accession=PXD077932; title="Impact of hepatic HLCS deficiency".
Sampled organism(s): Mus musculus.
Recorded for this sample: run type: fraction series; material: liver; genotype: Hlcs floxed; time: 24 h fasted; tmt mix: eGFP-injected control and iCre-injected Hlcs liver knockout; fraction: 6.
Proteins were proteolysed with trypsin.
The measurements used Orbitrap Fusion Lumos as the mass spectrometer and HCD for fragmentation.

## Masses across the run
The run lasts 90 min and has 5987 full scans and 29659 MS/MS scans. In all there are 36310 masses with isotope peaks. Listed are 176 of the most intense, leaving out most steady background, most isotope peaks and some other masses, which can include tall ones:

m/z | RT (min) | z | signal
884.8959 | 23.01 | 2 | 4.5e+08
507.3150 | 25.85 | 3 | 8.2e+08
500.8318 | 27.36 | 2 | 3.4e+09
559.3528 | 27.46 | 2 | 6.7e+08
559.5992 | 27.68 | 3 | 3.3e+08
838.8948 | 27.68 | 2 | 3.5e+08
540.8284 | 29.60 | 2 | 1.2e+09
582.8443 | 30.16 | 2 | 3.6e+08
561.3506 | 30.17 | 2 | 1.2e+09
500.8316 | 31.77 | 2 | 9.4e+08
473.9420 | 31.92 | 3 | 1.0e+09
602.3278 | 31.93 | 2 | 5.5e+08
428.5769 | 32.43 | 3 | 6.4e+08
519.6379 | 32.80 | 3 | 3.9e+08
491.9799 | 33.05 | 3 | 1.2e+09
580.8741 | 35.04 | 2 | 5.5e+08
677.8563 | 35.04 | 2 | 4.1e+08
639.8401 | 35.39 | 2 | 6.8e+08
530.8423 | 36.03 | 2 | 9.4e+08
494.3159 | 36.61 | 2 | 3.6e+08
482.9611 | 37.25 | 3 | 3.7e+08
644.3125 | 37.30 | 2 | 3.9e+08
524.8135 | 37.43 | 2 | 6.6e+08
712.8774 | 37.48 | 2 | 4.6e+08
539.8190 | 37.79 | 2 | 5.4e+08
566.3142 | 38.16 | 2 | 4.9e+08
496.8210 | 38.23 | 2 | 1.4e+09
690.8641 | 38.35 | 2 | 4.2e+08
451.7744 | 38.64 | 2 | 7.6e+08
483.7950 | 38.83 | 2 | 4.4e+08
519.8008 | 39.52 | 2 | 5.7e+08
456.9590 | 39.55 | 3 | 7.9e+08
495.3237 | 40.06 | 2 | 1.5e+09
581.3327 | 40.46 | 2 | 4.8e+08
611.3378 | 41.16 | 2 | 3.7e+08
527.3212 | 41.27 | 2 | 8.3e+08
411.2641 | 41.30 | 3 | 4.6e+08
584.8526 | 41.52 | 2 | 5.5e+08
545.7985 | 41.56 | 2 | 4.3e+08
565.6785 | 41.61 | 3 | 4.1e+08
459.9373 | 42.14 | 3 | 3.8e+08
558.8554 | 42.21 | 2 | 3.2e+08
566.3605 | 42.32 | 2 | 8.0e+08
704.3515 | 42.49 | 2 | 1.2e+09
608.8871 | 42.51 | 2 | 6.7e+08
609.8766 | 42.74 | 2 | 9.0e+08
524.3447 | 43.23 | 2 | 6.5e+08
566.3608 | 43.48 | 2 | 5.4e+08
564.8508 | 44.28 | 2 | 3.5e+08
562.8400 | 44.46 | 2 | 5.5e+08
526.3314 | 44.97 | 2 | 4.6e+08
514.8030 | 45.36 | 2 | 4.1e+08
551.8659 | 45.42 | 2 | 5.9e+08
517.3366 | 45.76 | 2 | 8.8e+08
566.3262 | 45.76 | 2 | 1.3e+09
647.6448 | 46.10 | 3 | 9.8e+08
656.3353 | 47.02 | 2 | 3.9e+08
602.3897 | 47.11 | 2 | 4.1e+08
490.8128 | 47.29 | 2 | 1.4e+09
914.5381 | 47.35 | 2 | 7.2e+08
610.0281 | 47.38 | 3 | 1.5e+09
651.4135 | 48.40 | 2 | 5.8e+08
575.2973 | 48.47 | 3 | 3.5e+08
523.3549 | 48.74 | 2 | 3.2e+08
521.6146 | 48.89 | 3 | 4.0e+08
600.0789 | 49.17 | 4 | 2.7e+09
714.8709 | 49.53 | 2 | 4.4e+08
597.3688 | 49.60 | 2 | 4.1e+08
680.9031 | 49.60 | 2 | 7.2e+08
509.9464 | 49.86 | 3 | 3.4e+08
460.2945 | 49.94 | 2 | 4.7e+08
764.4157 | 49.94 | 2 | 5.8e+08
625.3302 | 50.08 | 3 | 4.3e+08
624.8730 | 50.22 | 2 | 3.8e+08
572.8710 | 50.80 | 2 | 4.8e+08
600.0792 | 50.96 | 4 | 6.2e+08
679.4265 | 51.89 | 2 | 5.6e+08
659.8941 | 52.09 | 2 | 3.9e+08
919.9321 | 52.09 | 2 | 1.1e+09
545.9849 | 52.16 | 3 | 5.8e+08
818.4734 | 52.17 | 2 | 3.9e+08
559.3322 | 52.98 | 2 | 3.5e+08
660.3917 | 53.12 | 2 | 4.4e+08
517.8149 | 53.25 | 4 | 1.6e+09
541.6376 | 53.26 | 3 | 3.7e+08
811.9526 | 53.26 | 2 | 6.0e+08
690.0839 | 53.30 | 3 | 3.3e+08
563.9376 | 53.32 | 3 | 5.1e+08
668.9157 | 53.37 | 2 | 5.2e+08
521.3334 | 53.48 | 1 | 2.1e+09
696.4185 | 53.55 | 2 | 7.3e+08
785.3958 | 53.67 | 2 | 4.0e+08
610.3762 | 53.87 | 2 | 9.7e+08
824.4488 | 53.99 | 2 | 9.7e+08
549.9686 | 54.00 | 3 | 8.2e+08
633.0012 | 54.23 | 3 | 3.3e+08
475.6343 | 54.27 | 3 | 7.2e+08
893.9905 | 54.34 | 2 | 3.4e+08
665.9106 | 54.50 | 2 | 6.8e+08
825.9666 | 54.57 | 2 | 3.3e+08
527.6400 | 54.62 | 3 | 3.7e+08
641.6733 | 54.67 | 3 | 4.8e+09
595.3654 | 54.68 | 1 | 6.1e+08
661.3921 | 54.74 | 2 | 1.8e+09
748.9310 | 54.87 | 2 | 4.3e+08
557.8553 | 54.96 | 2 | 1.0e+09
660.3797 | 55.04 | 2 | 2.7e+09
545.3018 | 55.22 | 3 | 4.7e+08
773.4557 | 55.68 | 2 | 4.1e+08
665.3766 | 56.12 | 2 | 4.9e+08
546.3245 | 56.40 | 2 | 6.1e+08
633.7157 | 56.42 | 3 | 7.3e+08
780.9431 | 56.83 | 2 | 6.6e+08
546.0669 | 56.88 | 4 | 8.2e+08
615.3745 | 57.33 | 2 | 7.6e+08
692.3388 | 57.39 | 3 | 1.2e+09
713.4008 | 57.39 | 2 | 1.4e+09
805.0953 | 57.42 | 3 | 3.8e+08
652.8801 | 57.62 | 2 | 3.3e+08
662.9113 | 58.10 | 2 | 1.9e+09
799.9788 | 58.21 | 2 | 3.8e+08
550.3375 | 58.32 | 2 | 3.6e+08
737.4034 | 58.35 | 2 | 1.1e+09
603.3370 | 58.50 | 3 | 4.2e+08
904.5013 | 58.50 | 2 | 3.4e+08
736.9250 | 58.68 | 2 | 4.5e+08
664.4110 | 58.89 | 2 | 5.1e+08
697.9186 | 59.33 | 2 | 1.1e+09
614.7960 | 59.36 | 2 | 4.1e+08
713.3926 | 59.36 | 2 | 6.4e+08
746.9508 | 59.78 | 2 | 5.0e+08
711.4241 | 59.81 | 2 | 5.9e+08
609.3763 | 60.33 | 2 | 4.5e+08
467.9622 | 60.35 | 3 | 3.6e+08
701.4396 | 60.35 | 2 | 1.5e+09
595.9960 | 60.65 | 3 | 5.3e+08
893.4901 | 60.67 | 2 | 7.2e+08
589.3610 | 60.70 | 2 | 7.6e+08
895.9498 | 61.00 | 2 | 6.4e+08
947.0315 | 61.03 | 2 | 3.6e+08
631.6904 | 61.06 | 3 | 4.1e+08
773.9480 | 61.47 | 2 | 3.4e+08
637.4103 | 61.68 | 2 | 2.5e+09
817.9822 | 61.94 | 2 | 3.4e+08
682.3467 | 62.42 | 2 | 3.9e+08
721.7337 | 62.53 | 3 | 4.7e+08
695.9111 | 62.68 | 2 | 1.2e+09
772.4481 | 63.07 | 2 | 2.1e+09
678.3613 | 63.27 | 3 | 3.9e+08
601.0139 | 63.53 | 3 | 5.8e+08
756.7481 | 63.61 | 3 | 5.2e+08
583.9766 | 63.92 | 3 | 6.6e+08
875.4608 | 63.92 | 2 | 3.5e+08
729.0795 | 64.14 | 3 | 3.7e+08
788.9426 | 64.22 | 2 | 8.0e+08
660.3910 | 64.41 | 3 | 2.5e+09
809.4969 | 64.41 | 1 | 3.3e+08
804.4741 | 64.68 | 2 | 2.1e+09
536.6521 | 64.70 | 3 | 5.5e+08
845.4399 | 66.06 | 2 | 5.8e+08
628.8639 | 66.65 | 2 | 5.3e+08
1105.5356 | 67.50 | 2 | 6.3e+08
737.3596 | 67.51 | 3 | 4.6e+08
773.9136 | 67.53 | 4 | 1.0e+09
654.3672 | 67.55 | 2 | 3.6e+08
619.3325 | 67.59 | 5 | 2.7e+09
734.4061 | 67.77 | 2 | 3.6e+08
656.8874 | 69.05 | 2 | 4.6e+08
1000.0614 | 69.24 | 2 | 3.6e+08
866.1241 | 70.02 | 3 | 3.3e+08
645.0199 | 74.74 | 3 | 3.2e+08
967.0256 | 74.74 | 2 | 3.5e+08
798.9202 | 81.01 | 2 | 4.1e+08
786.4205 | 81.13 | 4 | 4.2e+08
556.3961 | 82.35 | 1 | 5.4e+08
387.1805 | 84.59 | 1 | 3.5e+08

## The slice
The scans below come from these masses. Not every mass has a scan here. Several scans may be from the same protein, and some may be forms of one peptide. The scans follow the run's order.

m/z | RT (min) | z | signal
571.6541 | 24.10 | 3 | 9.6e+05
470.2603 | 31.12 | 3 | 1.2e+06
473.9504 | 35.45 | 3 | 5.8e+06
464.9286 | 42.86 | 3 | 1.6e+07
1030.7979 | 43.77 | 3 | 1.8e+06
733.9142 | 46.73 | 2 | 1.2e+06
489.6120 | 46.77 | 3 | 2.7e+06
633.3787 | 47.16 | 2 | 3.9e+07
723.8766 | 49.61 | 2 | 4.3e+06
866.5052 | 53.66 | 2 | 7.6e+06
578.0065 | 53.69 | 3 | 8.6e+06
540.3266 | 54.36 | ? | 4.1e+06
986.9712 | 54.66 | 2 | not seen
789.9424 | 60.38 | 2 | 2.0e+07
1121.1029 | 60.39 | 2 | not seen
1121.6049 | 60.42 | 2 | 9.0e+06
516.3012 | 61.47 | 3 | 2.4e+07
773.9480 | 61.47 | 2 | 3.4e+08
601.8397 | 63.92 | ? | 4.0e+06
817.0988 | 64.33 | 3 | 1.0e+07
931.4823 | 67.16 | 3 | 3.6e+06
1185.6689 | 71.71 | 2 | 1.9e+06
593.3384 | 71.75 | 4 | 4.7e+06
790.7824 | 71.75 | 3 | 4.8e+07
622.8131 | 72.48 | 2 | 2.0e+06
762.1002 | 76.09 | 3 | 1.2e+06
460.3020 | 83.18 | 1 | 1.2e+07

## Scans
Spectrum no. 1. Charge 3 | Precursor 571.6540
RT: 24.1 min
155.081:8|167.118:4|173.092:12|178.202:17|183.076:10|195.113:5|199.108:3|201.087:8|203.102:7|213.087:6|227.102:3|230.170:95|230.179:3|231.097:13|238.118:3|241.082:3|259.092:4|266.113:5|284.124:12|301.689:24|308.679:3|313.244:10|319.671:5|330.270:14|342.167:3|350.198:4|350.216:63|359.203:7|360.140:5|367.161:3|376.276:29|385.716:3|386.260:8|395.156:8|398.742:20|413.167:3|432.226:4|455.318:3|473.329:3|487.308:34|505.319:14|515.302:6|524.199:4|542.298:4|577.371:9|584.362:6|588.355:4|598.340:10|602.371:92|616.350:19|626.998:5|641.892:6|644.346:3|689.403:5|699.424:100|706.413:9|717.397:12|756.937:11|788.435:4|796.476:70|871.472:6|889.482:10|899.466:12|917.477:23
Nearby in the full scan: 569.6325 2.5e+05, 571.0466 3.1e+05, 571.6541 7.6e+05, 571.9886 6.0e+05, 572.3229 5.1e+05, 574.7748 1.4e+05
Peak identities: 699.424 is y4, 230.170 is intact tag, 602.371 is y3, 796.476 is y5, 350.216 is y4²⁺, 487.308 is y2-H2O, 376.276 is y1, 301.689 is y3²⁺, 917.477 is b6, 398.742 is y5²⁺, 616.350 is EEK(tmt) internal, 505.319 is y2, 231.097 is TE internal, 284.124 is b3-H2O, 173.092 is a2, 899.466 is b6-H2O, 717.397 is TEEK(tmt) internal, 756.937 is y9²⁺, 889.482 is a6, 598.340 is EEK(tmt)-H2O internal, 183.076 is b2-H2O, 706.413 is y8²⁺, 577.371 is y6²⁺, 201.087 is b2, 203.102 is TE-CO internal, 213.087 is TE-H2O internal, 641.892 is y7²⁺, 584.362 is y3-H2O, 360.140 is TEE internal, 195.113 is PP internal, 167.118 is PP-CO internal, 259.092 is EE internal, 241.082 is EE-H2O internal, 455.318 is K(tmt)P internal, 413.167 is b4-H2O, 227.102 is PE internal, 199.108 is PE-CO internal
First choice: EATEEK(tmt)PPPEK(tmt), 0.99
Source protein: Testis-expressed protein 2 (Tex2, Q6ZPJ0)

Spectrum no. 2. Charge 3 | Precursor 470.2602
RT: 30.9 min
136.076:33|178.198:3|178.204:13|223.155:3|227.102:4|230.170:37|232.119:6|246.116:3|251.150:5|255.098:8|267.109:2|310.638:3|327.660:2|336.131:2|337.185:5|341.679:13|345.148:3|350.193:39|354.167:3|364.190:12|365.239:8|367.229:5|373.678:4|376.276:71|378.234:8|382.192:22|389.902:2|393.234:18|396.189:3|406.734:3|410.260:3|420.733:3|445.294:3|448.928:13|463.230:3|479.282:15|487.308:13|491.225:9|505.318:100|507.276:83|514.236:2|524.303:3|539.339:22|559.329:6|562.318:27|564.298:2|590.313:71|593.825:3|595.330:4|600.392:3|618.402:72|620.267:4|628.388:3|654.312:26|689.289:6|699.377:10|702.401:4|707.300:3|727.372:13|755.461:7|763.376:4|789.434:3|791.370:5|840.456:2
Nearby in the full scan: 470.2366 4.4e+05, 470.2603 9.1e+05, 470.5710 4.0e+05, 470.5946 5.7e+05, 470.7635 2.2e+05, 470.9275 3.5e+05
Peak identities: 505.318 is y2, 507.276 is b2, 618.402 is y3, 590.313 is b3-CH4SO, 376.276 is y1, 230.170 is intact tag, 136.076 is Imm-Y, 654.312 is b3, 393.234 is b1, 479.282 is a2, 727.372 is b4-CH4SO, 487.308 is y2-H2O, 448.928 is prec-CH4SO³⁺, 378.234 is y4²⁺, 365.239 is a1, 755.461 is y4, 791.370 is b4, 251.150 is HL internal, 763.376 is a4, 396.189 is b4²⁺, 223.155 is HL-CO internal, 600.392 is y3-H2O, 840.456 is b5-CH4SO
First choice: (tmt)-YNM(ox)HLEK(tmt), 0.99
Source protein: Murinoglobulin-1 (Mug1, P28665) (or a close relative)

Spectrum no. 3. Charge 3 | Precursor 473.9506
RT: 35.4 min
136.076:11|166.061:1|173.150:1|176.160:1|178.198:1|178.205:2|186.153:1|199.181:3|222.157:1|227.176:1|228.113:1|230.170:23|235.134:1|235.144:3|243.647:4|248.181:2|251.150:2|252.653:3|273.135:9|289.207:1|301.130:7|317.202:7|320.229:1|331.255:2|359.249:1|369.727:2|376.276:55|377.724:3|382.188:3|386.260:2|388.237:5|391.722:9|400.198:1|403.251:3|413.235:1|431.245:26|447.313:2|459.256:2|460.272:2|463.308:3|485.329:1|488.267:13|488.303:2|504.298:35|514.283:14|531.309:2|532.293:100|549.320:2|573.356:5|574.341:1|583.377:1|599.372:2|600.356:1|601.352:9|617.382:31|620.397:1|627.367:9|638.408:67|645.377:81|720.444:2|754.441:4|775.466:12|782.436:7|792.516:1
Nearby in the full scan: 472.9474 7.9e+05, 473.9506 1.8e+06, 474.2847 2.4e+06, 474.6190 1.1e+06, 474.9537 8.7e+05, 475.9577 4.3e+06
Peak identities: 532.293 is b3, 645.377 is b4, 638.408 is y3, 376.276 is y1, 504.298 is a3, 617.382 is a4, 431.245 is b2, 230.170 is intact tag, 514.283 is b3-H2O, 775.466 is y4, 136.076 is Imm-Y, 273.135 is HY-CO internal, 627.367 is b4-H2O, 391.722 is b5²⁺, 301.130 is HY internal, 317.202 is b1, 782.436 is b5, 388.237 is y4²⁺, 754.441 is a5, 403.251 is a2, 251.150 is LH internal, 413.235 is b2-H2O, 289.207 is a1, 359.249 is y1-NH3, 620.397 is y3-H2O, 400.198 is HYV internal
First choice: (tmt)-SNTLHYVK(tmt), 0.99
Source protein: Xaa-Pro aminopeptidase 3 (Xpnpep3, B7ZMP1)

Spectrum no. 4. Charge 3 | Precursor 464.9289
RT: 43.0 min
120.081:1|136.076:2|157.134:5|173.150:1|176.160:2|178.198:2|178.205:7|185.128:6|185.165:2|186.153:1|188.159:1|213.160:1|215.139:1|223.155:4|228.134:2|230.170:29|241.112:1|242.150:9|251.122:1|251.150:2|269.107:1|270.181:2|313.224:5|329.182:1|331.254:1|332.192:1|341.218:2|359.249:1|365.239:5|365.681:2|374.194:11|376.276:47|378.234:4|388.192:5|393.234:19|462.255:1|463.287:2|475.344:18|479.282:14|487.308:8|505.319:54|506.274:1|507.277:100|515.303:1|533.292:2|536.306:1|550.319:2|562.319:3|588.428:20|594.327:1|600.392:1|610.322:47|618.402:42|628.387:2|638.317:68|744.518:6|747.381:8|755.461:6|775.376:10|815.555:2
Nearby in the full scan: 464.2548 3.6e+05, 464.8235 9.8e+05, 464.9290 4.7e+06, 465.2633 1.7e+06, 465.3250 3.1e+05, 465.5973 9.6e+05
Relative to scan 2, the neutral mass is about 15.99 Da lighter. Shared peaks include scan 2's b1, b2, y1, y2, y3, y4 and y4²⁺. Moved by the same mass, divided by the ion's charge: scan 2's b3 to 638.317, b4 to 775.376, b4²⁺ to 388.192.
Peak identities: 507.277 is b2, 638.317 is b3, 505.319 is y2, 376.276 is y1, 610.322 is a3, 618.402 is y3, 230.170 is intact tag, 393.234 is b1, 479.282 is a2, 775.376 is b4, 487.308 is y2-H2O, 747.381 is a4, 755.461 is y4, 365.239 is a1, 388.192 is b4²⁺, 223.155 is HL-CO internal, 378.234 is y4²⁺, 251.150 is HL internal, 136.076 is Imm-Y, 600.392 is y3-H2O, 359.249 is y1-NH3, 269.107 is MH internal, 241.112 is MH-CO internal
First choice: (tmt)-YNMHLEK(tmt), 0.99
Source protein: Murinoglobulin-1 (Mug1, P28665) (or a close relative)

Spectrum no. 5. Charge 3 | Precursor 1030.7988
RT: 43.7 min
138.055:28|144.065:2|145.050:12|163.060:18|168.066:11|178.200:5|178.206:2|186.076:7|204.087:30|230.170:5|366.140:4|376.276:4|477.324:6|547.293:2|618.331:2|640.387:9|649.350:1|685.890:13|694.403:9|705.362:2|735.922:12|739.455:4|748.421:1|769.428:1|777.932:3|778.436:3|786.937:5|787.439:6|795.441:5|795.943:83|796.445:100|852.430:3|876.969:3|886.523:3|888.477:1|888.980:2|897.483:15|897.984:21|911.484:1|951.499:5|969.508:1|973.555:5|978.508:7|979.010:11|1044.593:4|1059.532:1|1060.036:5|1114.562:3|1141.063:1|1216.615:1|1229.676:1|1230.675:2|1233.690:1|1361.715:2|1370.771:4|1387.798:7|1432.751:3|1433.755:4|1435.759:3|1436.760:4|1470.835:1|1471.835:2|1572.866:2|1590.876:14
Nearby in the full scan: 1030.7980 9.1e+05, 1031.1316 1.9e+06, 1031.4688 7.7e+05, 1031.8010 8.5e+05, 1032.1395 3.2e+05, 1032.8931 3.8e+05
Peak identities: 796.445 is Y1²⁺+i, 795.943 is Y1²⁺, 204.087 is ox HexNAc, 138.055 is ox HexNAc fragment, 897.984 is Y2²⁺+i, 897.483 is Y2²⁺, 1590.876 is Y1, 168.066 is ox HexNAc-2H2O, 979.010 is Y3²⁺+i, 694.403 is Y0²⁺, 640.387 is y3, 186.076 is ox HexNAc-H2O, 978.508 is Y3²⁺, 1387.798 is Y0, 477.324 is y2, 230.170 is intact tag, 973.555 is y6, 1044.593 is y7, 366.140 is ox HexHexNAc, 739.455 is y4, 376.276 is y1, 886.523 is y5, 144.065 is ox HexNAc fragment, 1059.532 is Y4²⁺, 748.421 is b5, 649.350 is b4, 911.484 is b6
First choice: (tmt)-N(HexNAc2Hex8)ASFVYTK(tmt), 0.90
Source protein: Murinoglobulin-1 (Mug1, P28665)

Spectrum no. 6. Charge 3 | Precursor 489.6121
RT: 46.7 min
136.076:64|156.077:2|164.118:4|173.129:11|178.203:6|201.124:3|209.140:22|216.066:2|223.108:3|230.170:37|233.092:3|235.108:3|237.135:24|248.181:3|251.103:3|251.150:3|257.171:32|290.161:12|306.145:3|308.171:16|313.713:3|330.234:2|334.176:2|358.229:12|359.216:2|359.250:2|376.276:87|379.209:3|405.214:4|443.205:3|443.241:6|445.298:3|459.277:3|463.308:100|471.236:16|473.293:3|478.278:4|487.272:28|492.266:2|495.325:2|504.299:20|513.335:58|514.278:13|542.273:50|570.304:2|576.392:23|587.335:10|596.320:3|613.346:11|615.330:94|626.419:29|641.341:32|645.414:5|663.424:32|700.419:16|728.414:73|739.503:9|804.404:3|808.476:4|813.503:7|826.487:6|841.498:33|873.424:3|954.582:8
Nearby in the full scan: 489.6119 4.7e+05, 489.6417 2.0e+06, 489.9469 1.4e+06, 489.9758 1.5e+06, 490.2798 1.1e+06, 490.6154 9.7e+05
Peak identities: 463.308 is y2, 376.276 is y1, 136.076 is Imm-Y, 542.273 is b5, 230.170 is intact tag, 641.341 is b6, 663.424 is y4, 237.135 is b2, 576.392 is y3, 209.140 is a2, 308.171 is b3, 471.236 is b4, 514.278 is a5, 290.161 is b3-H2O, 173.129 is SL-CO internal, 613.346 is a6, 826.487 is y5, 443.241 is a4, 645.414 is y4-H2O, 405.214 is VAYA internal, 808.476 is y5-H2O, 223.108 is YS-CO internal, 873.424 is b8-H2O, 306.145 is AYA internal, 233.092 is YS-H2O internal, 251.103 is YS internal, 235.108 is AY internal, 804.404 is b7, 201.124 is SL internal, 445.298 is y2-H2O, 359.250 is y1-NH3, 334.176 is VAY internal
First choice: HVAYAVYSLSK(tmt), 0.99
Source protein: Murinoglobulin-1 (Mug1, P28665) (or a close relative)

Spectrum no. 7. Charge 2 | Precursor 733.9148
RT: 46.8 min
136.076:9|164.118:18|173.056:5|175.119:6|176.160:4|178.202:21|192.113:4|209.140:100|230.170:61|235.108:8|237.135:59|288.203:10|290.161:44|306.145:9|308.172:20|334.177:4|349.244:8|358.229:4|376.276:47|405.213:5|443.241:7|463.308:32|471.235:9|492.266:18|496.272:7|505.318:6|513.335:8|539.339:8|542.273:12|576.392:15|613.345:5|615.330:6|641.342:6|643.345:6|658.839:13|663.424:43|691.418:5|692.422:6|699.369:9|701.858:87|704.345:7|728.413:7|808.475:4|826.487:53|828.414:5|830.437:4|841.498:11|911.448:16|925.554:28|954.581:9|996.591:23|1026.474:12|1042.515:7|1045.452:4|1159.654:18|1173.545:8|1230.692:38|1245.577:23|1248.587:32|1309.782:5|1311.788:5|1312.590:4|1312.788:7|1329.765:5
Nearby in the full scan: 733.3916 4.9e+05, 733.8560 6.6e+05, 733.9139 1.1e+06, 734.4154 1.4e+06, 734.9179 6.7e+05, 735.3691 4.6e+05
The same neutral mass as scan 6, at another charge and at about the same time. The peaks in common include scan 6's b4, b5, b6, y1, y2, y3, y4 and y5.
Peak identities: 209.140 is a2, 230.170 is intact tag, 237.135 is b2, 826.487 is y5, 376.276 is y1, 290.161 is b3-H2O, 663.424 is y4, 1230.692 is y9, 463.308 is y2, 925.554 is y6, 996.591 is y7, 308.172 is b3, 1159.654 is y8, 576.392 is y3, 542.273 is b5, 306.145 is AYA internal, 471.235 is b4, 136.076 is Imm-Y, 235.108 is AY internal, 443.241 is a4, 641.342 is b6, 1329.765 is y10, 405.213 is VAYA internal, 613.345 is a6, 334.177 is VAY internal, 808.475 is y5-H2O
First choice: HVAYAVYSLSK(tmt), 0.99
Source protein: Murinoglobulin-1 (Mug1, P28665) (or a close relative)

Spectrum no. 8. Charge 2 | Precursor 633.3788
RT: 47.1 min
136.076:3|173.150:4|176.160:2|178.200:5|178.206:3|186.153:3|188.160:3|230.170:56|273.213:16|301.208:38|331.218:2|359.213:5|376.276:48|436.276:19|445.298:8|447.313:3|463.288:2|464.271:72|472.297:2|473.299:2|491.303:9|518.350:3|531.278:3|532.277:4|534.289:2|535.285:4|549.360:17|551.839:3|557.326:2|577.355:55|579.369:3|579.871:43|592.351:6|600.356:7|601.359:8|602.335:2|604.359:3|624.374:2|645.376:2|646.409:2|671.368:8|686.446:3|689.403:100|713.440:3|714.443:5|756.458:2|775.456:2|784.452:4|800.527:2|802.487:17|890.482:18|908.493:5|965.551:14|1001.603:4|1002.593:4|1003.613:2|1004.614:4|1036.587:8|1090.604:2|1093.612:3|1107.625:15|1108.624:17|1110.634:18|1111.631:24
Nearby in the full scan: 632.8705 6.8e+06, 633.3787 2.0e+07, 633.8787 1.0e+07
Peak identities: 689.403 is y4, 464.271 is b2, 230.170 is intact tag, 577.355 is b3, 376.276 is y1, 301.208 is b1, 436.276 is a2, 890.482 is b6, 802.487 is y5, 549.360 is a3, 273.213 is a1, 965.551 is y6, 491.303 is y2, 592.351 is y3, 136.076 is Imm-Y, 775.456 is b5, 624.374 is prec-H2O²⁺
First choice: (tmt)-AYLPTDK(tmt), 0.99
Source protein: Ubiquitin-like-conjugating enzyme ATG3 (Atg3, Q9CPX6)

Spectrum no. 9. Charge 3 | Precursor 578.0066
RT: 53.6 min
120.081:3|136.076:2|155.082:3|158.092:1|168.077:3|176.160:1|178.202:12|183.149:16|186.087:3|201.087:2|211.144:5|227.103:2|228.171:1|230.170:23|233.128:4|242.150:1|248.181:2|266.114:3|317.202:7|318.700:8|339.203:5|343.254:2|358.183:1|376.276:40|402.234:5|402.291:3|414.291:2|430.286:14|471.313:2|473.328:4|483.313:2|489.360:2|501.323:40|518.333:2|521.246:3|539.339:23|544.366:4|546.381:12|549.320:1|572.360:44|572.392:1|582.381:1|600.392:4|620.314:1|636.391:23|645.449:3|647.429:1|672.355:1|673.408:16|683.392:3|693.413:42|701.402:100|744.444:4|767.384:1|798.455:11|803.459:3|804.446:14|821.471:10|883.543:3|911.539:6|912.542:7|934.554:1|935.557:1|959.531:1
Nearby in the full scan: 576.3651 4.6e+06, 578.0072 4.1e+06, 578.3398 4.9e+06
Peak identities: 701.402 is b5, 572.360 is b4, 693.413 is y4, 501.323 is b3, 376.276 is y1, 636.391 is y3, 230.170 is intact tag, 539.339 is y2, 183.149 is PI-CO internal, 673.408 is a5, 430.286 is b2, 804.446 is y5-NH3, 798.455 is b6, 821.471 is y5, 318.700 is y3²⁺, 317.202 is b1, 912.542 is b7+i, 911.539 is b7, 211.144 is PI internal, 339.203 is PIQ internal, 473.328 is a3, 544.366 is a4, 883.543 is a7, 402.291 is a2, 683.392 is b5-H2O, 155.082 is GP internal, 186.087 is QG internal, 483.313 is b3-H2O, 136.076 is Imm-Y, 201.087 is AE internal, 227.103 is EP internal, 158.092 is QG-CO internal, 935.557 is y6+i, 242.150 is IQ internal, 934.554 is y6
First choice: (tmt)-SLAAEPIQGPYK(tmt), 0.99
Source protein: Murinoglobulin-1 (Mug1, P28665) (or a close relative)

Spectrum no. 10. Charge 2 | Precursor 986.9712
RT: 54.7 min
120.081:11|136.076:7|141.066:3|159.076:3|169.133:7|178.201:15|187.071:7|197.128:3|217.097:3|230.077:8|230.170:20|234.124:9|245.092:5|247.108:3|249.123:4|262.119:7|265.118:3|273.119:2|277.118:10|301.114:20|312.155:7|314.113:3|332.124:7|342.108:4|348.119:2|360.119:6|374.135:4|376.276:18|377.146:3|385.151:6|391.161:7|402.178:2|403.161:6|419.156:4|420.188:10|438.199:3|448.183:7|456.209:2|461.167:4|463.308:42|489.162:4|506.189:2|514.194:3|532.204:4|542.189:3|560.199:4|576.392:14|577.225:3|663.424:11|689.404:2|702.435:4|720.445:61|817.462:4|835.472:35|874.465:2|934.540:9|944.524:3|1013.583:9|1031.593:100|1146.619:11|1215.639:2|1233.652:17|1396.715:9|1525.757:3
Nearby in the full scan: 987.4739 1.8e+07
Peak identities: 1031.593 is y8, 720.445 is y5, 463.308 is y2, 835.472 is y6, 301.114 is b3, 230.170 is intact tag, 376.276 is y1, 1233.652 is y10, 576.392 is y3, 1146.619 is y9, 120.081 is Imm-F, 663.424 is y4, 277.118 is FE internal, 420.188 is a4, 234.124 is NF-CO internal, 1013.583 is y8-H2O, 934.540 is y7, 1396.715 is y11, 230.077 is DN internal, 136.076 is Imm-Y, 448.183 is b4, 187.071 is b2, 262.119 is NF internal, 312.155 is DPV internal, 391.161 is NFE internal, 169.133 is PV-CO internal, 817.462 is y6-H2O, 560.199 is b5-NH3, 249.123 is FE-CO internal, 702.435 is y5-H2O, 377.146 is DNF internal, 577.225 is b5, 1525.757 is y12, 197.128 is PV internal, 159.076 is a2, 506.189 is DNFE internal, 456.209 is PVDGS internal, 1215.639 is y10-H2O, 273.119 is a3
First choice: ADNFEYSDPVDGSISK(tmt), 0.99
Source protein: Phosphoglucomutase-1 (Pgm1, Q9D0F9)

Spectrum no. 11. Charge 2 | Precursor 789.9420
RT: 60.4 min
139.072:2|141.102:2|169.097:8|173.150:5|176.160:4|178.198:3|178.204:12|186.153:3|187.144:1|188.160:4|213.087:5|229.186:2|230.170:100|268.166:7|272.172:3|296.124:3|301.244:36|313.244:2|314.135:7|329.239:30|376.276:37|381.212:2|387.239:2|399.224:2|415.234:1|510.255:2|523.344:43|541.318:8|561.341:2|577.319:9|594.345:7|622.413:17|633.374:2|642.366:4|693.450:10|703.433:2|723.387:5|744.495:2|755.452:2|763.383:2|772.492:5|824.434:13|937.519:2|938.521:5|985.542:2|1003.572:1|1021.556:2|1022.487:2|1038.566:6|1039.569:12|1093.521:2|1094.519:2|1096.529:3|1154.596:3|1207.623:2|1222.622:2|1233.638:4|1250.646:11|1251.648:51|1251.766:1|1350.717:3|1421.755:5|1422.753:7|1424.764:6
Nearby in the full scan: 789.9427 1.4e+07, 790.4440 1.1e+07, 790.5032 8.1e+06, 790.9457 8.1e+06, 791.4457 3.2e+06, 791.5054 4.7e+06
Peak identities: 230.170 is intact tag, 376.276 is y1, 301.244 is a1, 329.239 is b1, 824.434 is y4, 1250.646 is y8, 577.319 is y2-NH3, 541.318 is b3, 594.345 is y2, 314.135 is PDT internal, 1038.566 is y6, 723.387 is y3, 642.366 is b4, 296.124 is PDT-H2O internal, 755.452 is b5, 937.519 is y5, 985.542 is b7
First choice: (tmt)-VPDTITEW(diox)K(tmt), 0.90
Source protein: Murinoglobulin-1 (Mug1, P28665) (or a close relative)

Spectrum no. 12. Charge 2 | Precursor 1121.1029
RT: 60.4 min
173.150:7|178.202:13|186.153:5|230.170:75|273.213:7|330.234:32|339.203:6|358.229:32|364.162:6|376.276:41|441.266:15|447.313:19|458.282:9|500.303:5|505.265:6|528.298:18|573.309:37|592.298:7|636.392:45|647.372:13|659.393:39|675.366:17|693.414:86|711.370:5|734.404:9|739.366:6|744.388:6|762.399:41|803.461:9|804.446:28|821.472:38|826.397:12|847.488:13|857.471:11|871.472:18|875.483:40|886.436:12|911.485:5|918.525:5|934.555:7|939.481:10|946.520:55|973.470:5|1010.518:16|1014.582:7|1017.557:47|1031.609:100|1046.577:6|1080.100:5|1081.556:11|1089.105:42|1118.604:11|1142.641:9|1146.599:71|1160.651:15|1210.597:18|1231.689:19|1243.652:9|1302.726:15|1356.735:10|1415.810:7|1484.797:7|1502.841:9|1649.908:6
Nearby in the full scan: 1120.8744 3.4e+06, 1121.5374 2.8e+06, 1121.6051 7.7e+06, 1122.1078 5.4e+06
Against scan 9, the neutral mass is about 509.19 Da heavier. Shared peaks include scan 9's y1, y3, y4, y5 and y6. Shifted by that mass: scan 9's b1 to 826.397 (b5 here), b2 to 939.481 (b6 here), b3 to 1010.518 (b7 here), b4 to 1081.556 (b8 here), b5 to 1210.597 (b9 here).
Peak identities: 1031.609 is y7, 693.414 is y4, 230.170 is intact tag, 1146.599 is b9-CH4SO, 946.520 is b7-CH4SO, 1017.557 is b8-CH4SO, 636.392 is y3, 1089.105 is prec-CH4SO²⁺, 376.276 is y1, 762.399 is b5-CH4SO, 875.483 is b6-CH4SO, 821.472 is y5, 358.229 is b1, 330.234 is a1, 804.446 is y5-NH3, 1231.689 is y9, 1210.597 is b9, 528.298 is b3-CH4SO, 675.366 is b4-CH4SO, 1010.518 is b7, 1160.651 is y8, 1302.726 is y10, 441.266 is b2-CH4SO, 826.397 is b5, 1081.556 is b8, 939.481 is b6, 1356.735 is b11-CH4SO, 1243.652 is b10-CH4SO, 1142.641 is y8-H2O, 1502.841 is y12, 1014.582 is y7-NH3, 1415.810 is y11, 1484.797 is b12-CH4SO, 934.555 is y6, 592.298 is b3, 739.366 is b4, 1649.908 is y13, 505.265 is b2, 339.203 is PIQ internal, 711.370 is a4, 911.485 is a6
First choice: (tmt)-QM(ox)SFSLAAEPIQGPYK(tmt), 0.99
Source protein: Murinoglobulin-1 (Mug1, P28665) (or a close relative)

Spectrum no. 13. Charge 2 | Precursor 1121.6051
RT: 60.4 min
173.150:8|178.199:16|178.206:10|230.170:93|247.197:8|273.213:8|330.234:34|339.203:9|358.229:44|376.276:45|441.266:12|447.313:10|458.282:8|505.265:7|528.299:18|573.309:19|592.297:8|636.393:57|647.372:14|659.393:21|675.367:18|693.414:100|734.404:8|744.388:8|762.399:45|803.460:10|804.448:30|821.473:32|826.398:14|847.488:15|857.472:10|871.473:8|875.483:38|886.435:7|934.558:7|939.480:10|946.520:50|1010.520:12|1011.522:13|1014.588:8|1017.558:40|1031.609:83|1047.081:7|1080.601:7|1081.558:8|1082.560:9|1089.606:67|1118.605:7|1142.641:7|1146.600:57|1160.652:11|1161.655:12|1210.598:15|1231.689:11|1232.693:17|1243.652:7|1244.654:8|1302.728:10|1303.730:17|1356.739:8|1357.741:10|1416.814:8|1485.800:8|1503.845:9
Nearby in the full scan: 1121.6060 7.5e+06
Peak identities: 693.414 is y4, 230.170 is intact tag, 1031.609 is y7, 1146.600 is b9-CH4SO, 636.393 is y3, 946.520 is b7-CH4SO, 762.399 is b5-CH4SO, 376.276 is y1, 358.229 is b1, 1017.558 is b8-CH4SO, 875.483 is b6-CH4SO, 330.234 is a1, 821.473 is y5, 804.448 is y5-NH3, 528.299 is b3-CH4SO, 675.367 is b4-CH4SO, 1232.693 is y9+i, 1303.730 is y10+i, 1210.598 is b9, 826.398 is b5, 1011.522 is b7+i, 441.266 is b2-CH4SO, 1010.520 is b7, 1161.655 is y8+i, 1231.689 is y9, 1160.652 is y8, 939.480 is b6, 1302.728 is y10, 1357.741 is b11-CH4SO+i, 339.203 is PIQ internal, 1082.560 is b8+i, 1244.654 is b10-CH4SO+i, 1014.588 is y7-NH3, 1081.558 is b8, 592.297 is b3, 1356.739 is b11-CH4SO, 505.265 is b2, 1142.641 is y8-H2O, 934.558 is y6, 1243.652 is b10-CH4SO
First choice: (tmt)-QM(ox)SFSLAAEPIQGPYK(tmt) via the M+1 peak, 0.99
Source protein: Murinoglobulin-1 (Mug1, P28665) (or a close relative)

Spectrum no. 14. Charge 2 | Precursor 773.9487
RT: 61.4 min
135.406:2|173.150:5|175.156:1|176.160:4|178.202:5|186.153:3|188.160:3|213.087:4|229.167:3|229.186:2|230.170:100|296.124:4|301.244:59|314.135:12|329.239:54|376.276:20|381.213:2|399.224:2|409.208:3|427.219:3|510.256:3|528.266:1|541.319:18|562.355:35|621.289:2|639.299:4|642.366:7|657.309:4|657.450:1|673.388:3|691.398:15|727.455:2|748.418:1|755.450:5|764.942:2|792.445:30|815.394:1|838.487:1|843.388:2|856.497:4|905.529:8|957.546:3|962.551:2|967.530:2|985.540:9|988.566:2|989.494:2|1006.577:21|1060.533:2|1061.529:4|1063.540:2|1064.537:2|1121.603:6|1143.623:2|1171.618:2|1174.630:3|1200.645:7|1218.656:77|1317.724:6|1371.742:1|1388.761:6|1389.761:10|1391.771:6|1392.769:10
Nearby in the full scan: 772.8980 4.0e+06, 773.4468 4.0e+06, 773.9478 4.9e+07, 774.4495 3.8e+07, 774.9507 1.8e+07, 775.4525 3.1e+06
Relative to scan 11, this peptide measures about 31.99 Da lighter. The peaks in common include scan 11's b1, b3, b4, b5, b7 and y1. Shifted by that mass: that scan's y2 to 562.355, y3 to 691.398, y4 to 792.445, y5 to 905.529, y6 to 1006.577.
Peak identities: 230.170 is intact tag, 1218.656 is y8, 301.244 is a1, 329.239 is b1, 562.355 is y2, 792.445 is y4, 1006.577 is y6, 376.276 is y1, 541.319 is b3, 691.398 is y3, 314.135 is PDT internal, 985.540 is b7, 905.529 is y5, 642.366 is b4, 1200.645 is y8-H2O, 1121.603 is y7, 755.450 is b5, 213.087 is PD internal, 856.497 is b6, 657.309 is PDTITE internal, 296.124 is PDT-H2O internal, 427.219 is PDTI internal, 673.388 is y3-H2O, 957.546 is a7, 727.455 is a5, 1171.618 is b8, 988.566 is y6-H2O, 967.530 is b7-H2O, 764.942 is prec-H2O²⁺, 1143.623 is a8, 838.487 is b6-H2O, 528.266 is PDTIT internal
First choice: (tmt)-VPDTITEWK(tmt), 0.99
Source protein: Murinoglobulin-1 (Mug1, P28665) (or a close relative)

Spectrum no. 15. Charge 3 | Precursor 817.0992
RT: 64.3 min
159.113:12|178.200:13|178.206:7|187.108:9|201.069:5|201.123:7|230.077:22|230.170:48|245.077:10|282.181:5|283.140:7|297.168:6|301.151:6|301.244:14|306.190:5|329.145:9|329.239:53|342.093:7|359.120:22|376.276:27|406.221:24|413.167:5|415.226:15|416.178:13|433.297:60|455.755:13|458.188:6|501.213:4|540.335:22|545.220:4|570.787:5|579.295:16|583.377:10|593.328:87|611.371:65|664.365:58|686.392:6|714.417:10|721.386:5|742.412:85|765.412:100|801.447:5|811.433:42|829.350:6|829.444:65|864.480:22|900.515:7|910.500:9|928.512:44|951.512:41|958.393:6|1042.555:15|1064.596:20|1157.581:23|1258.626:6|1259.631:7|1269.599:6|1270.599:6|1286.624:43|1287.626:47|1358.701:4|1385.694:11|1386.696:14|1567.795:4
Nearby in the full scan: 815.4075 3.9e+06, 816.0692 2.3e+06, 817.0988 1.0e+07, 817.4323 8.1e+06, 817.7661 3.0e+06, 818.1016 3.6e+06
Peak identities: 765.412 is y5, 593.328 is y3, 742.412 is b5, 611.371 is b4, 829.444 is b6, 433.297 is y2, 664.365 is y4, 329.239 is b1, 230.170 is intact tag, 1287.626 is b10+i, 928.512 is b7, 1286.624 is b10, 951.512 is y7, 376.276 is y1, 1157.581 is b9, 359.120 is NDE internal, 230.077 is ND internal, 540.335 is b3, 864.480 is y6, 1064.596 is y8, 1042.555 is b8, 1386.696 is b11+i, 301.244 is a1, 416.178 is SVND internal, 159.113 is SV-CO internal, 1385.694 is b11, 714.417 is a5, 245.077 is DE internal, 583.377 is a4, 187.108 is SV internal, 910.500 is b7-H2O, 329.145 is VND internal, 283.140 is PNA internal, 201.123 is LS internal, 1259.631 is a10+i, 900.515 is a7, 297.168 is y3²⁺, 1270.599 is b10-NH3+i, 1258.626 is a10, 1269.599 is b10-NH3, 458.188 is VNDE internal, 301.151 is SVN internal, 801.447 is a6, 501.213 is PNAMS internal, 1567.795 is b13-H2O
First choice: (tmt)-VPNAMSVNDEVLSVTAC(cam)GK(tmt), 0.99
Source protein: Murinoglobulin-1 (Mug1, P28665)

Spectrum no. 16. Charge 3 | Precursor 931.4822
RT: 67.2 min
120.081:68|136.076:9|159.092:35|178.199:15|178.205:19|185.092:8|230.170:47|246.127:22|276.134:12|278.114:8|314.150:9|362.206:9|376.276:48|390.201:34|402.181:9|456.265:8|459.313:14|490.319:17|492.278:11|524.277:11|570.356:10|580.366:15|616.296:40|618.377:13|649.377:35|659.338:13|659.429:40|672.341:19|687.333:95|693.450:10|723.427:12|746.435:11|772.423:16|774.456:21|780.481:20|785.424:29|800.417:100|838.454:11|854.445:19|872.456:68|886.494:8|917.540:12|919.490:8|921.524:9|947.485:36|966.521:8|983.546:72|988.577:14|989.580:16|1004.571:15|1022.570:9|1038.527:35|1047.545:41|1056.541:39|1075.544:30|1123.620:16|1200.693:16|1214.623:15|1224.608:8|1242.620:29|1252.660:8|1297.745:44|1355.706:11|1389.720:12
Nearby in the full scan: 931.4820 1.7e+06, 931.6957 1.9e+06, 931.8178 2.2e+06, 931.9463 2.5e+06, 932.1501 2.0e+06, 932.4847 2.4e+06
Peak identities: 983.546 is y7-CH4SO, 872.456 is b6, 376.276 is y1, 230.170 is intact tag, 1047.545 is y7, 1056.541 is b8, 159.092 is Imm-W, 1038.527 is b8-H2O, 1242.620 is b9, 785.424 is b5, 672.341 is b4, 854.445 is b6-H2O, 490.319 is y2, 1214.623 is a9, 618.377 is y3, 524.277 is y7²⁺, 1355.706 is b10, 492.278 is y7-CH4SO²⁺, 746.435 is y4, 136.076 is Imm-Y, 1224.608 is b9-H2O, 886.494 is y6-CH4SO, 456.265 is b2
First choice: (tmt)-PESELSPSWIYNLPGM(ox)QQNK(tmt), 0.85; (tmt)-PESELSPSWIYNLP(ox)GMQQNK(tmt), 0.10
Source protein: Murinoglobulin-1 (Mug1, P28665)

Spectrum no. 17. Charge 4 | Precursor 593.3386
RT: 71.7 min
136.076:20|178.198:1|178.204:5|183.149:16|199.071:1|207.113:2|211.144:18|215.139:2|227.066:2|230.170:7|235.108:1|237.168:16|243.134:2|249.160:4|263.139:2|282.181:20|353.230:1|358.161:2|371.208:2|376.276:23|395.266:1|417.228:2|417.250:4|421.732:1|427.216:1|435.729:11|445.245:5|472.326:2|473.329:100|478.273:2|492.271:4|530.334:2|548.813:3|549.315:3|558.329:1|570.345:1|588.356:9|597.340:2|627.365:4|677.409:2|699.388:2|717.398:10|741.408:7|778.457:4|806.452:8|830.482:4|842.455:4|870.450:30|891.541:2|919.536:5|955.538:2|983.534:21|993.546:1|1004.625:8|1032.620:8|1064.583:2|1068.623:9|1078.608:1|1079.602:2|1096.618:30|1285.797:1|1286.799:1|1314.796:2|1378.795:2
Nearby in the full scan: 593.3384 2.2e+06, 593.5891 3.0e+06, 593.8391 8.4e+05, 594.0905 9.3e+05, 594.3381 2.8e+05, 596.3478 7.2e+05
Peak identities: 473.329 is y2, 1096.618 is b9, 870.450 is b7, 376.276 is y1, 983.534 is b8, 282.181 is PLA internal, 136.076 is Imm-Y, 211.144 is PL internal, 183.149 is PL-CO internal, 237.168 is y2²⁺, 435.729 is b7²⁺, 717.398 is y4, 588.356 is y3, 1068.623 is a9, 1032.620 is b9-CH4SO, 806.452 is b7-CH4SO, 230.170 is intact tag, 741.408 is b6, 919.536 is b8-CH4SO, 445.245 is PLAY internal, 842.455 is a7, 492.271 is b8²⁺, 627.365 is b5, 830.482 is y5, 549.315 is b9²⁺+i, 548.813 is b9²⁺, 955.538 is a8, 243.134 is EL internal, 417.228 is b3, 699.388 is y4-H2O, 215.139 is EL-CO internal, 1079.602 is b9-NH3, 371.208 is b6²⁺, 597.340 is b10²⁺, 677.409 is b6-CH4SO, 207.113 is AY-CO internal, 358.161 is IED internal, 1064.583 is y7, 558.329 is PLAYI internal, 235.108 is AY internal, 993.546 is y6, 395.266 is LPLA internal, 1078.608 is b9-H2O, 427.216 is b7-NH3²⁺, 353.230 is b3-CH4SO, 570.345 is y3-H2O
First choice: M(ox)LRPLNELLPLAYIEDPK(tmt), 0.99
Source protein: Murinoglobulin-1 (Mug1, P28665)

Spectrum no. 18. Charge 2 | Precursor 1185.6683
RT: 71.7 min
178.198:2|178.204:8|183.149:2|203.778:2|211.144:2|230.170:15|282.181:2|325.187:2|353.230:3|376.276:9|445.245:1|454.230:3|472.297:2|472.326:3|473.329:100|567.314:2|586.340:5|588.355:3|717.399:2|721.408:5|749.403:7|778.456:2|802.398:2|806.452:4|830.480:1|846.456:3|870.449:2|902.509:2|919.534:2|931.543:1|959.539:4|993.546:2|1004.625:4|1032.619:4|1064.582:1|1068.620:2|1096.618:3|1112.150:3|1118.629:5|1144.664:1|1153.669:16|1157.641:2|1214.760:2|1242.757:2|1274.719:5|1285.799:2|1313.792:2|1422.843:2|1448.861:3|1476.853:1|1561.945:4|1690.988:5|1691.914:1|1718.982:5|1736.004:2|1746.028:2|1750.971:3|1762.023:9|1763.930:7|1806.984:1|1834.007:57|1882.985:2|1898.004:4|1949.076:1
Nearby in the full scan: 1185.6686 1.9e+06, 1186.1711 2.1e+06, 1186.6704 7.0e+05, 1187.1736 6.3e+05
The same neutral mass as scan 17, at another charge and at about the same time. Recurring here: scan 17's b9, y1, y2, y3, y4, y5, y6 and y7.
Peak identities: 473.329 is y2, 1834.007 is b16-CH4SO, 1153.669 is prec-CH4SO²⁺, 230.170 is intact tag, 376.276 is y1, 1274.719 is y9, 1718.982 is b15-CH4SO, 1898.004 is b16, 1032.619 is b9-CH4SO, 806.452 is b7-CH4SO, 588.355 is y3, 1096.618 is b9, 1112.150 is y17²⁺, 454.230 is PLNE internal, 353.230 is b3-CH4SO, 567.314 is PLNEL internal, 919.534 is b8-CH4SO, 282.181 is PLA internal, 1242.757 is b11-CH4SO, 717.399 is y4, 993.546 is y6, 1313.792 is b12-CH4SO, 325.187 is PLN internal, 870.449 is b7, 1068.620 is a9, 1064.582 is y7, 445.245 is PLAY internal, 1476.853 is b13-CH4SO, 830.480 is y5
First choice: M(ox)LRPLNELLPLAYIEDPK(tmt), 0.99
Source protein: Murinoglobulin-1 (Mug1, P28665)

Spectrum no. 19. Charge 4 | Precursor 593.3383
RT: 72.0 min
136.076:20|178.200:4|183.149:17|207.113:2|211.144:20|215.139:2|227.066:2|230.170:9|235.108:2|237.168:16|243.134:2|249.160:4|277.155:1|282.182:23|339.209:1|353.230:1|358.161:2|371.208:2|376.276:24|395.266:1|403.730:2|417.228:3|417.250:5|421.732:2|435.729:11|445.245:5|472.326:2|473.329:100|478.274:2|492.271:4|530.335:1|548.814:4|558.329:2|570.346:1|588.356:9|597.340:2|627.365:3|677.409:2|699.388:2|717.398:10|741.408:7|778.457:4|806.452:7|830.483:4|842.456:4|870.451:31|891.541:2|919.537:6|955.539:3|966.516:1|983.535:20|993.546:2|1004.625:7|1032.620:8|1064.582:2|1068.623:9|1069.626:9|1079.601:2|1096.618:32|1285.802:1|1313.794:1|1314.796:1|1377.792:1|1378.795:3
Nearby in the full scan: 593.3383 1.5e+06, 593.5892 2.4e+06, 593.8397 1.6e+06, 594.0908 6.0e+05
Same precursor as scan 17 and at about the same time. Recurring here: that scan's y1, y2, y2²⁺, y3, y4, y5, y6 and y7.
Peak identities: 473.329 is y2, 1096.618 is b9, 870.451 is b7, 376.276 is y1, 282.182 is PLA internal, 136.076 is Imm-Y, 983.535 is b8, 211.144 is PL internal, 183.149 is PL-CO internal, 237.168 is y2²⁺, 435.729 is b7²⁺, 717.398 is y4, 1069.626 is a9+i, 1068.623 is a9, 588.356 is y3, 230.170 is intact tag, 1032.620 is b9-CH4SO, 806.452 is b7-CH4SO, 741.408 is b6, 919.537 is b8-CH4SO, 445.245 is PLAY internal, 249.160 is YI-CO internal, 492.271 is b8²⁺, 842.456 is a7, 830.483 is y5, 548.814 is b9²⁺, 627.365 is b5, 955.539 is a8, 417.228 is b3, 699.388 is y4-H2O, 597.340 is b10²⁺, 243.134 is EL internal, 1079.601 is b9-NH3, 215.139 is EL-CO internal, 358.161 is IED internal, 1064.582 is y7, 207.113 is AY-CO internal, 371.208 is b6²⁺, 558.329 is PLAYI internal, 993.546 is y6, 235.108 is AY internal, 677.409 is b6-CH4SO, 395.266 is LPLA internal, 1377.792 is b12, 1314.796 is b12-CH4SO+i, 277.155 is YI internal, 1313.794 is b12-CH4SO, 966.516 is b8-NH3, 570.346 is y3-H2O, 353.230 is b3-CH4SO
First choice: M(ox)LRPLNELLPLAYIEDPK(tmt), 0.98
Source protein: Murinoglobulin-1 (Mug1, P28665)

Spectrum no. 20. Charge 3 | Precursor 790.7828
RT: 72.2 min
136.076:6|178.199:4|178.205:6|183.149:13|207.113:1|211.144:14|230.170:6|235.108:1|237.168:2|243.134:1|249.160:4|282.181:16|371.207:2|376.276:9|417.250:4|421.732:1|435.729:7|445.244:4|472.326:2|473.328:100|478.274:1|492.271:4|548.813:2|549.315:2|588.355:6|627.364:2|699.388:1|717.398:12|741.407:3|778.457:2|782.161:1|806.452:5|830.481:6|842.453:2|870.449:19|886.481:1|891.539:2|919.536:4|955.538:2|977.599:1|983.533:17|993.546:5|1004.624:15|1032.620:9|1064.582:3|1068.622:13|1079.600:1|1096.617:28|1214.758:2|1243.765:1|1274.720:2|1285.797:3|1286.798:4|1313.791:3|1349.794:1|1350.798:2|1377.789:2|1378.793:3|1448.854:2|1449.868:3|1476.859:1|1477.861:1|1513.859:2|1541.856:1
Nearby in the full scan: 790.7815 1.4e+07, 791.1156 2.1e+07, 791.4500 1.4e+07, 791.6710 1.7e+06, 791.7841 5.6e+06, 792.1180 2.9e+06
Same neutral mass as scan 17, at another charge. Shared peaks include scan 17's y1, y2, y2²⁺, y3, y4, y5, y6 and y7.
Peak identities: 473.328 is y2, 1096.617 is b9, 870.449 is b7, 983.533 is b8, 282.181 is PLA internal, 211.144 is PL internal, 183.149 is PL-CO internal, 1068.622 is a9, 717.398 is y4, 1032.620 is b9-CH4SO, 376.276 is y1, 435.729 is b7²⁺, 588.355 is y3, 230.170 is intact tag, 136.076 is Imm-Y, 830.481 is y5, 993.546 is y6, 806.452 is b7-CH4SO, 919.536 is b8-CH4SO, 445.244 is PLAY internal, 492.271 is b8²⁺, 1378.793 is b12+i, 741.407 is b6, 1313.791 is b12-CH4SO, 1064.582 is y7, 955.538 is a8, 1377.789 is b12, 549.315 is b9²⁺+i, 548.813 is b9²⁺, 842.453 is a7, 627.364 is b5, 1274.720 is y9, 237.168 is y2²⁺, 371.207 is b6²⁺, 699.388 is y4-H2O, 1079.600 is b9-NH3, 1477.861 is b13-CH4SO+i, 235.108 is AY internal, 243.134 is EL internal, 207.113 is AY-CO internal, 1349.794 is a12, 1476.859 is b13-CH4SO
First choice: M(ox)LRPLNELLPLAYIEDPK(tmt), 0.95
Source protein: Murinoglobulin-1 (Mug1, P28665)

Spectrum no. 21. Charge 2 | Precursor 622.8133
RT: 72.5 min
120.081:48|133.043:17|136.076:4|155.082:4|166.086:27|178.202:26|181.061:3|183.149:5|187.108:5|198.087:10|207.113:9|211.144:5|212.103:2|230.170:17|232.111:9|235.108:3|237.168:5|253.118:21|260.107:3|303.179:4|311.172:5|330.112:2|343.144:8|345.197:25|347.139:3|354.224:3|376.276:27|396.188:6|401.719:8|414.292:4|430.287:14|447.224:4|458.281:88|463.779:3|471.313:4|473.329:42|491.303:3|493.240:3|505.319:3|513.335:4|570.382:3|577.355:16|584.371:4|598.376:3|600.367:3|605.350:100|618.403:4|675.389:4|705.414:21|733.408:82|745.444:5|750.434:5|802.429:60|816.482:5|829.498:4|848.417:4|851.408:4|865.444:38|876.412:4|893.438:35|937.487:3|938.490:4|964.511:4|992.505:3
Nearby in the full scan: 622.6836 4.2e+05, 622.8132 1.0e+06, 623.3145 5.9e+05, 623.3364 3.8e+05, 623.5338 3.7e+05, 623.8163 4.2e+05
Peak identities: 605.350 is b3, 458.281 is b2, 733.408 is b4, 120.081 is Imm-F, 865.444 is a5, 893.438 is b5, 166.086 is y1, 345.197 is b1, 705.414 is a4, 253.118 is y2, 230.170 is intact tag, 133.043 is Imm-C(cam), 577.355 is a3, 430.287 is a2, 232.111 is C(cam)V-CO internal, 187.108 is VS internal, 964.511 is a6, 876.412 is b5-NH3, 235.108 is y2-H2O, 347.139 is C(cam)VS internal, 260.107 is C(cam)V internal, 992.505 is b6
First choice: (tmt)-DLFQC(cam)VSF, 0.99
Source protein: Murinoglobulin-1 (Mug1, P28665) (or a close relative)

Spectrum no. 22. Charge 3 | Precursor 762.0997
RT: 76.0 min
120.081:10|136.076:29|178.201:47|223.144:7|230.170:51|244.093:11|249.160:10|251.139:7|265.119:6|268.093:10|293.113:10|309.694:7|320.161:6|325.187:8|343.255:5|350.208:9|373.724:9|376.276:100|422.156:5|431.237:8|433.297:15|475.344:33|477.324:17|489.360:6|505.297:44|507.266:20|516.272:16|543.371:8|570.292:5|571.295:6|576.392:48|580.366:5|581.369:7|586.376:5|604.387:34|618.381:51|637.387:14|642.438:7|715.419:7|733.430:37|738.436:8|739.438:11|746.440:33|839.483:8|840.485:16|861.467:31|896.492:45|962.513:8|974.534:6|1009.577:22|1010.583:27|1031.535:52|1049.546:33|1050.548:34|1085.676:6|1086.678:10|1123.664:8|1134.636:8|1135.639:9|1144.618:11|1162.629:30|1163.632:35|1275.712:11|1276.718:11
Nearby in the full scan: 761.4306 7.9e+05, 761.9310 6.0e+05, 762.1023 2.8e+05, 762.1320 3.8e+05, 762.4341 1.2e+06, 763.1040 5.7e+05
Peak identities: 376.276 is y1, 1031.535 is b8-H2O, 230.170 is intact tag, 618.381 is b4, 896.492 is y5, 505.297 is b3, 733.430 is y4, 1163.632 is b9+i, 604.387 is y3, 1050.548 is b8+i, 1049.546 is b8, 475.344 is y2, 746.440 is b5, 861.467 is b6, 1162.629 is b9, 136.076 is Imm-Y, 1010.583 is y6+i, 1009.577 is y6, 1276.718 is b10+i, 244.093 is QD internal, 1275.712 is b10, 1144.618 is b9-H2O, 293.113 is YE internal, 120.081 is Imm-F, 1135.639 is a9+i, 1134.636 is a9, 962.513 is b7, 715.419 is y4-H2O, 265.119 is YE-CO internal, 586.376 is y3-H2O, 422.156 is YEE internal
First choice: (tmt)-AGFIQDTSLILYEEVK(tmt), 0.99
Source protein: Ubiquitin carboxyl-terminal hydrolase 7 (Usp7, Q6A4J8)

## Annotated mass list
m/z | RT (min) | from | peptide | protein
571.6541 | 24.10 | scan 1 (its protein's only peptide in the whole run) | EATEEK(tmt)PPPEK(tmt) | Tex2 (rests on one peptide)
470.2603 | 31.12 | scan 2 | (tmt)-YNM(ox)HLEK(tmt) | Mug1 (or a close relative)
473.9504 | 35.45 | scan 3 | (tmt)-SNTLHYVK(tmt) | Xpnpep3
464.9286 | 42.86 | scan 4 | (tmt)-YNMHLEK(tmt) | Mug1 (or a close relative)
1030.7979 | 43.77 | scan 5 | (tmt)-N(HexNAc2Hex8)ASFVYTK(tmt) | Mug1
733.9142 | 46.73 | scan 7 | HVAYAVYSLSK(tmt) | Mug1 (or a close relative)
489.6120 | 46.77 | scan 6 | HVAYAVYSLSK(tmt) | Mug1 (or a close relative)
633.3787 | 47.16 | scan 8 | (tmt)-AYLPTDK(tmt) | Atg3
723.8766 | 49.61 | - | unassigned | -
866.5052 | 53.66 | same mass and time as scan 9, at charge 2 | (tmt)-SLAAEPIQGPYK(tmt) | Mug1 (or a close relative)
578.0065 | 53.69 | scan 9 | (tmt)-SLAAEPIQGPYK(tmt) | Mug1 (or a close relative)
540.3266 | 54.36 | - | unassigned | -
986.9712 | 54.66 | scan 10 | ADNFEYSDPVDGSISK(tmt) | Pgm1
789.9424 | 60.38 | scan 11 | (tmt)-VPDTITEW(diox)K(tmt) | Mug1 (or a close relative)
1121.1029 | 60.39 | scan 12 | (tmt)-QM(ox)SFSLAAEPIQGPYK(tmt) | Mug1 (or a close relative)
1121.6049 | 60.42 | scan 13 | (tmt)-QM(ox)SFSLAAEPIQGPYK(tmt) via the M+1 peak | Mug1 (or a close relative)
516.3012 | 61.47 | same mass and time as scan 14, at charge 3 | (tmt)-VPDTITEWK(tmt) | Mug1 (or a close relative)
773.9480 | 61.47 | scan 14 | (tmt)-VPDTITEWK(tmt) | Mug1 (or a close relative)
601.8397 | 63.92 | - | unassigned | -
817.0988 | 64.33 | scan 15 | (tmt)-VPNAMSVNDEVLSVTAC(cam)GK(tmt) | Mug1
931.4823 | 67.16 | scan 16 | (tmt)-PESELSPSWIYNLPGM(ox)QQNK(tmt) (site uncertain) | Mug1
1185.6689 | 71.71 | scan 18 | M(ox)LRPLNELLPLAYIEDPK(tmt) | Mug1
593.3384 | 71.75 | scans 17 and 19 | M(ox)LRPLNELLPLAYIEDPK(tmt) | Mug1
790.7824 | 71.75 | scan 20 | M(ox)LRPLNELLPLAYIEDPK(tmt) | Mug1
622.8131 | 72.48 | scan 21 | (tmt)-DLFQC(cam)VSF | Mug1 (or a close relative)
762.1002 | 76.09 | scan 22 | (tmt)-AGFIQDTSLILYEEVK(tmt) | Usp7
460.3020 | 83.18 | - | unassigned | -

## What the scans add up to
- Scans 2, 4, 5, 6, 7, 9, 11, 12, 13, 14, 15, 16, 17, 18, 19, 20 and 21: 10 peptides of Murinoglobulin-1 (Mug1, P28665). These scans cover residues 82-89, 154-171, 189-204, 235-253, 436-446, 601-620, 760-768, 1142-1149 and 1332-1338 of its 1476 residues. 6 of the peptides could also come from a close relative.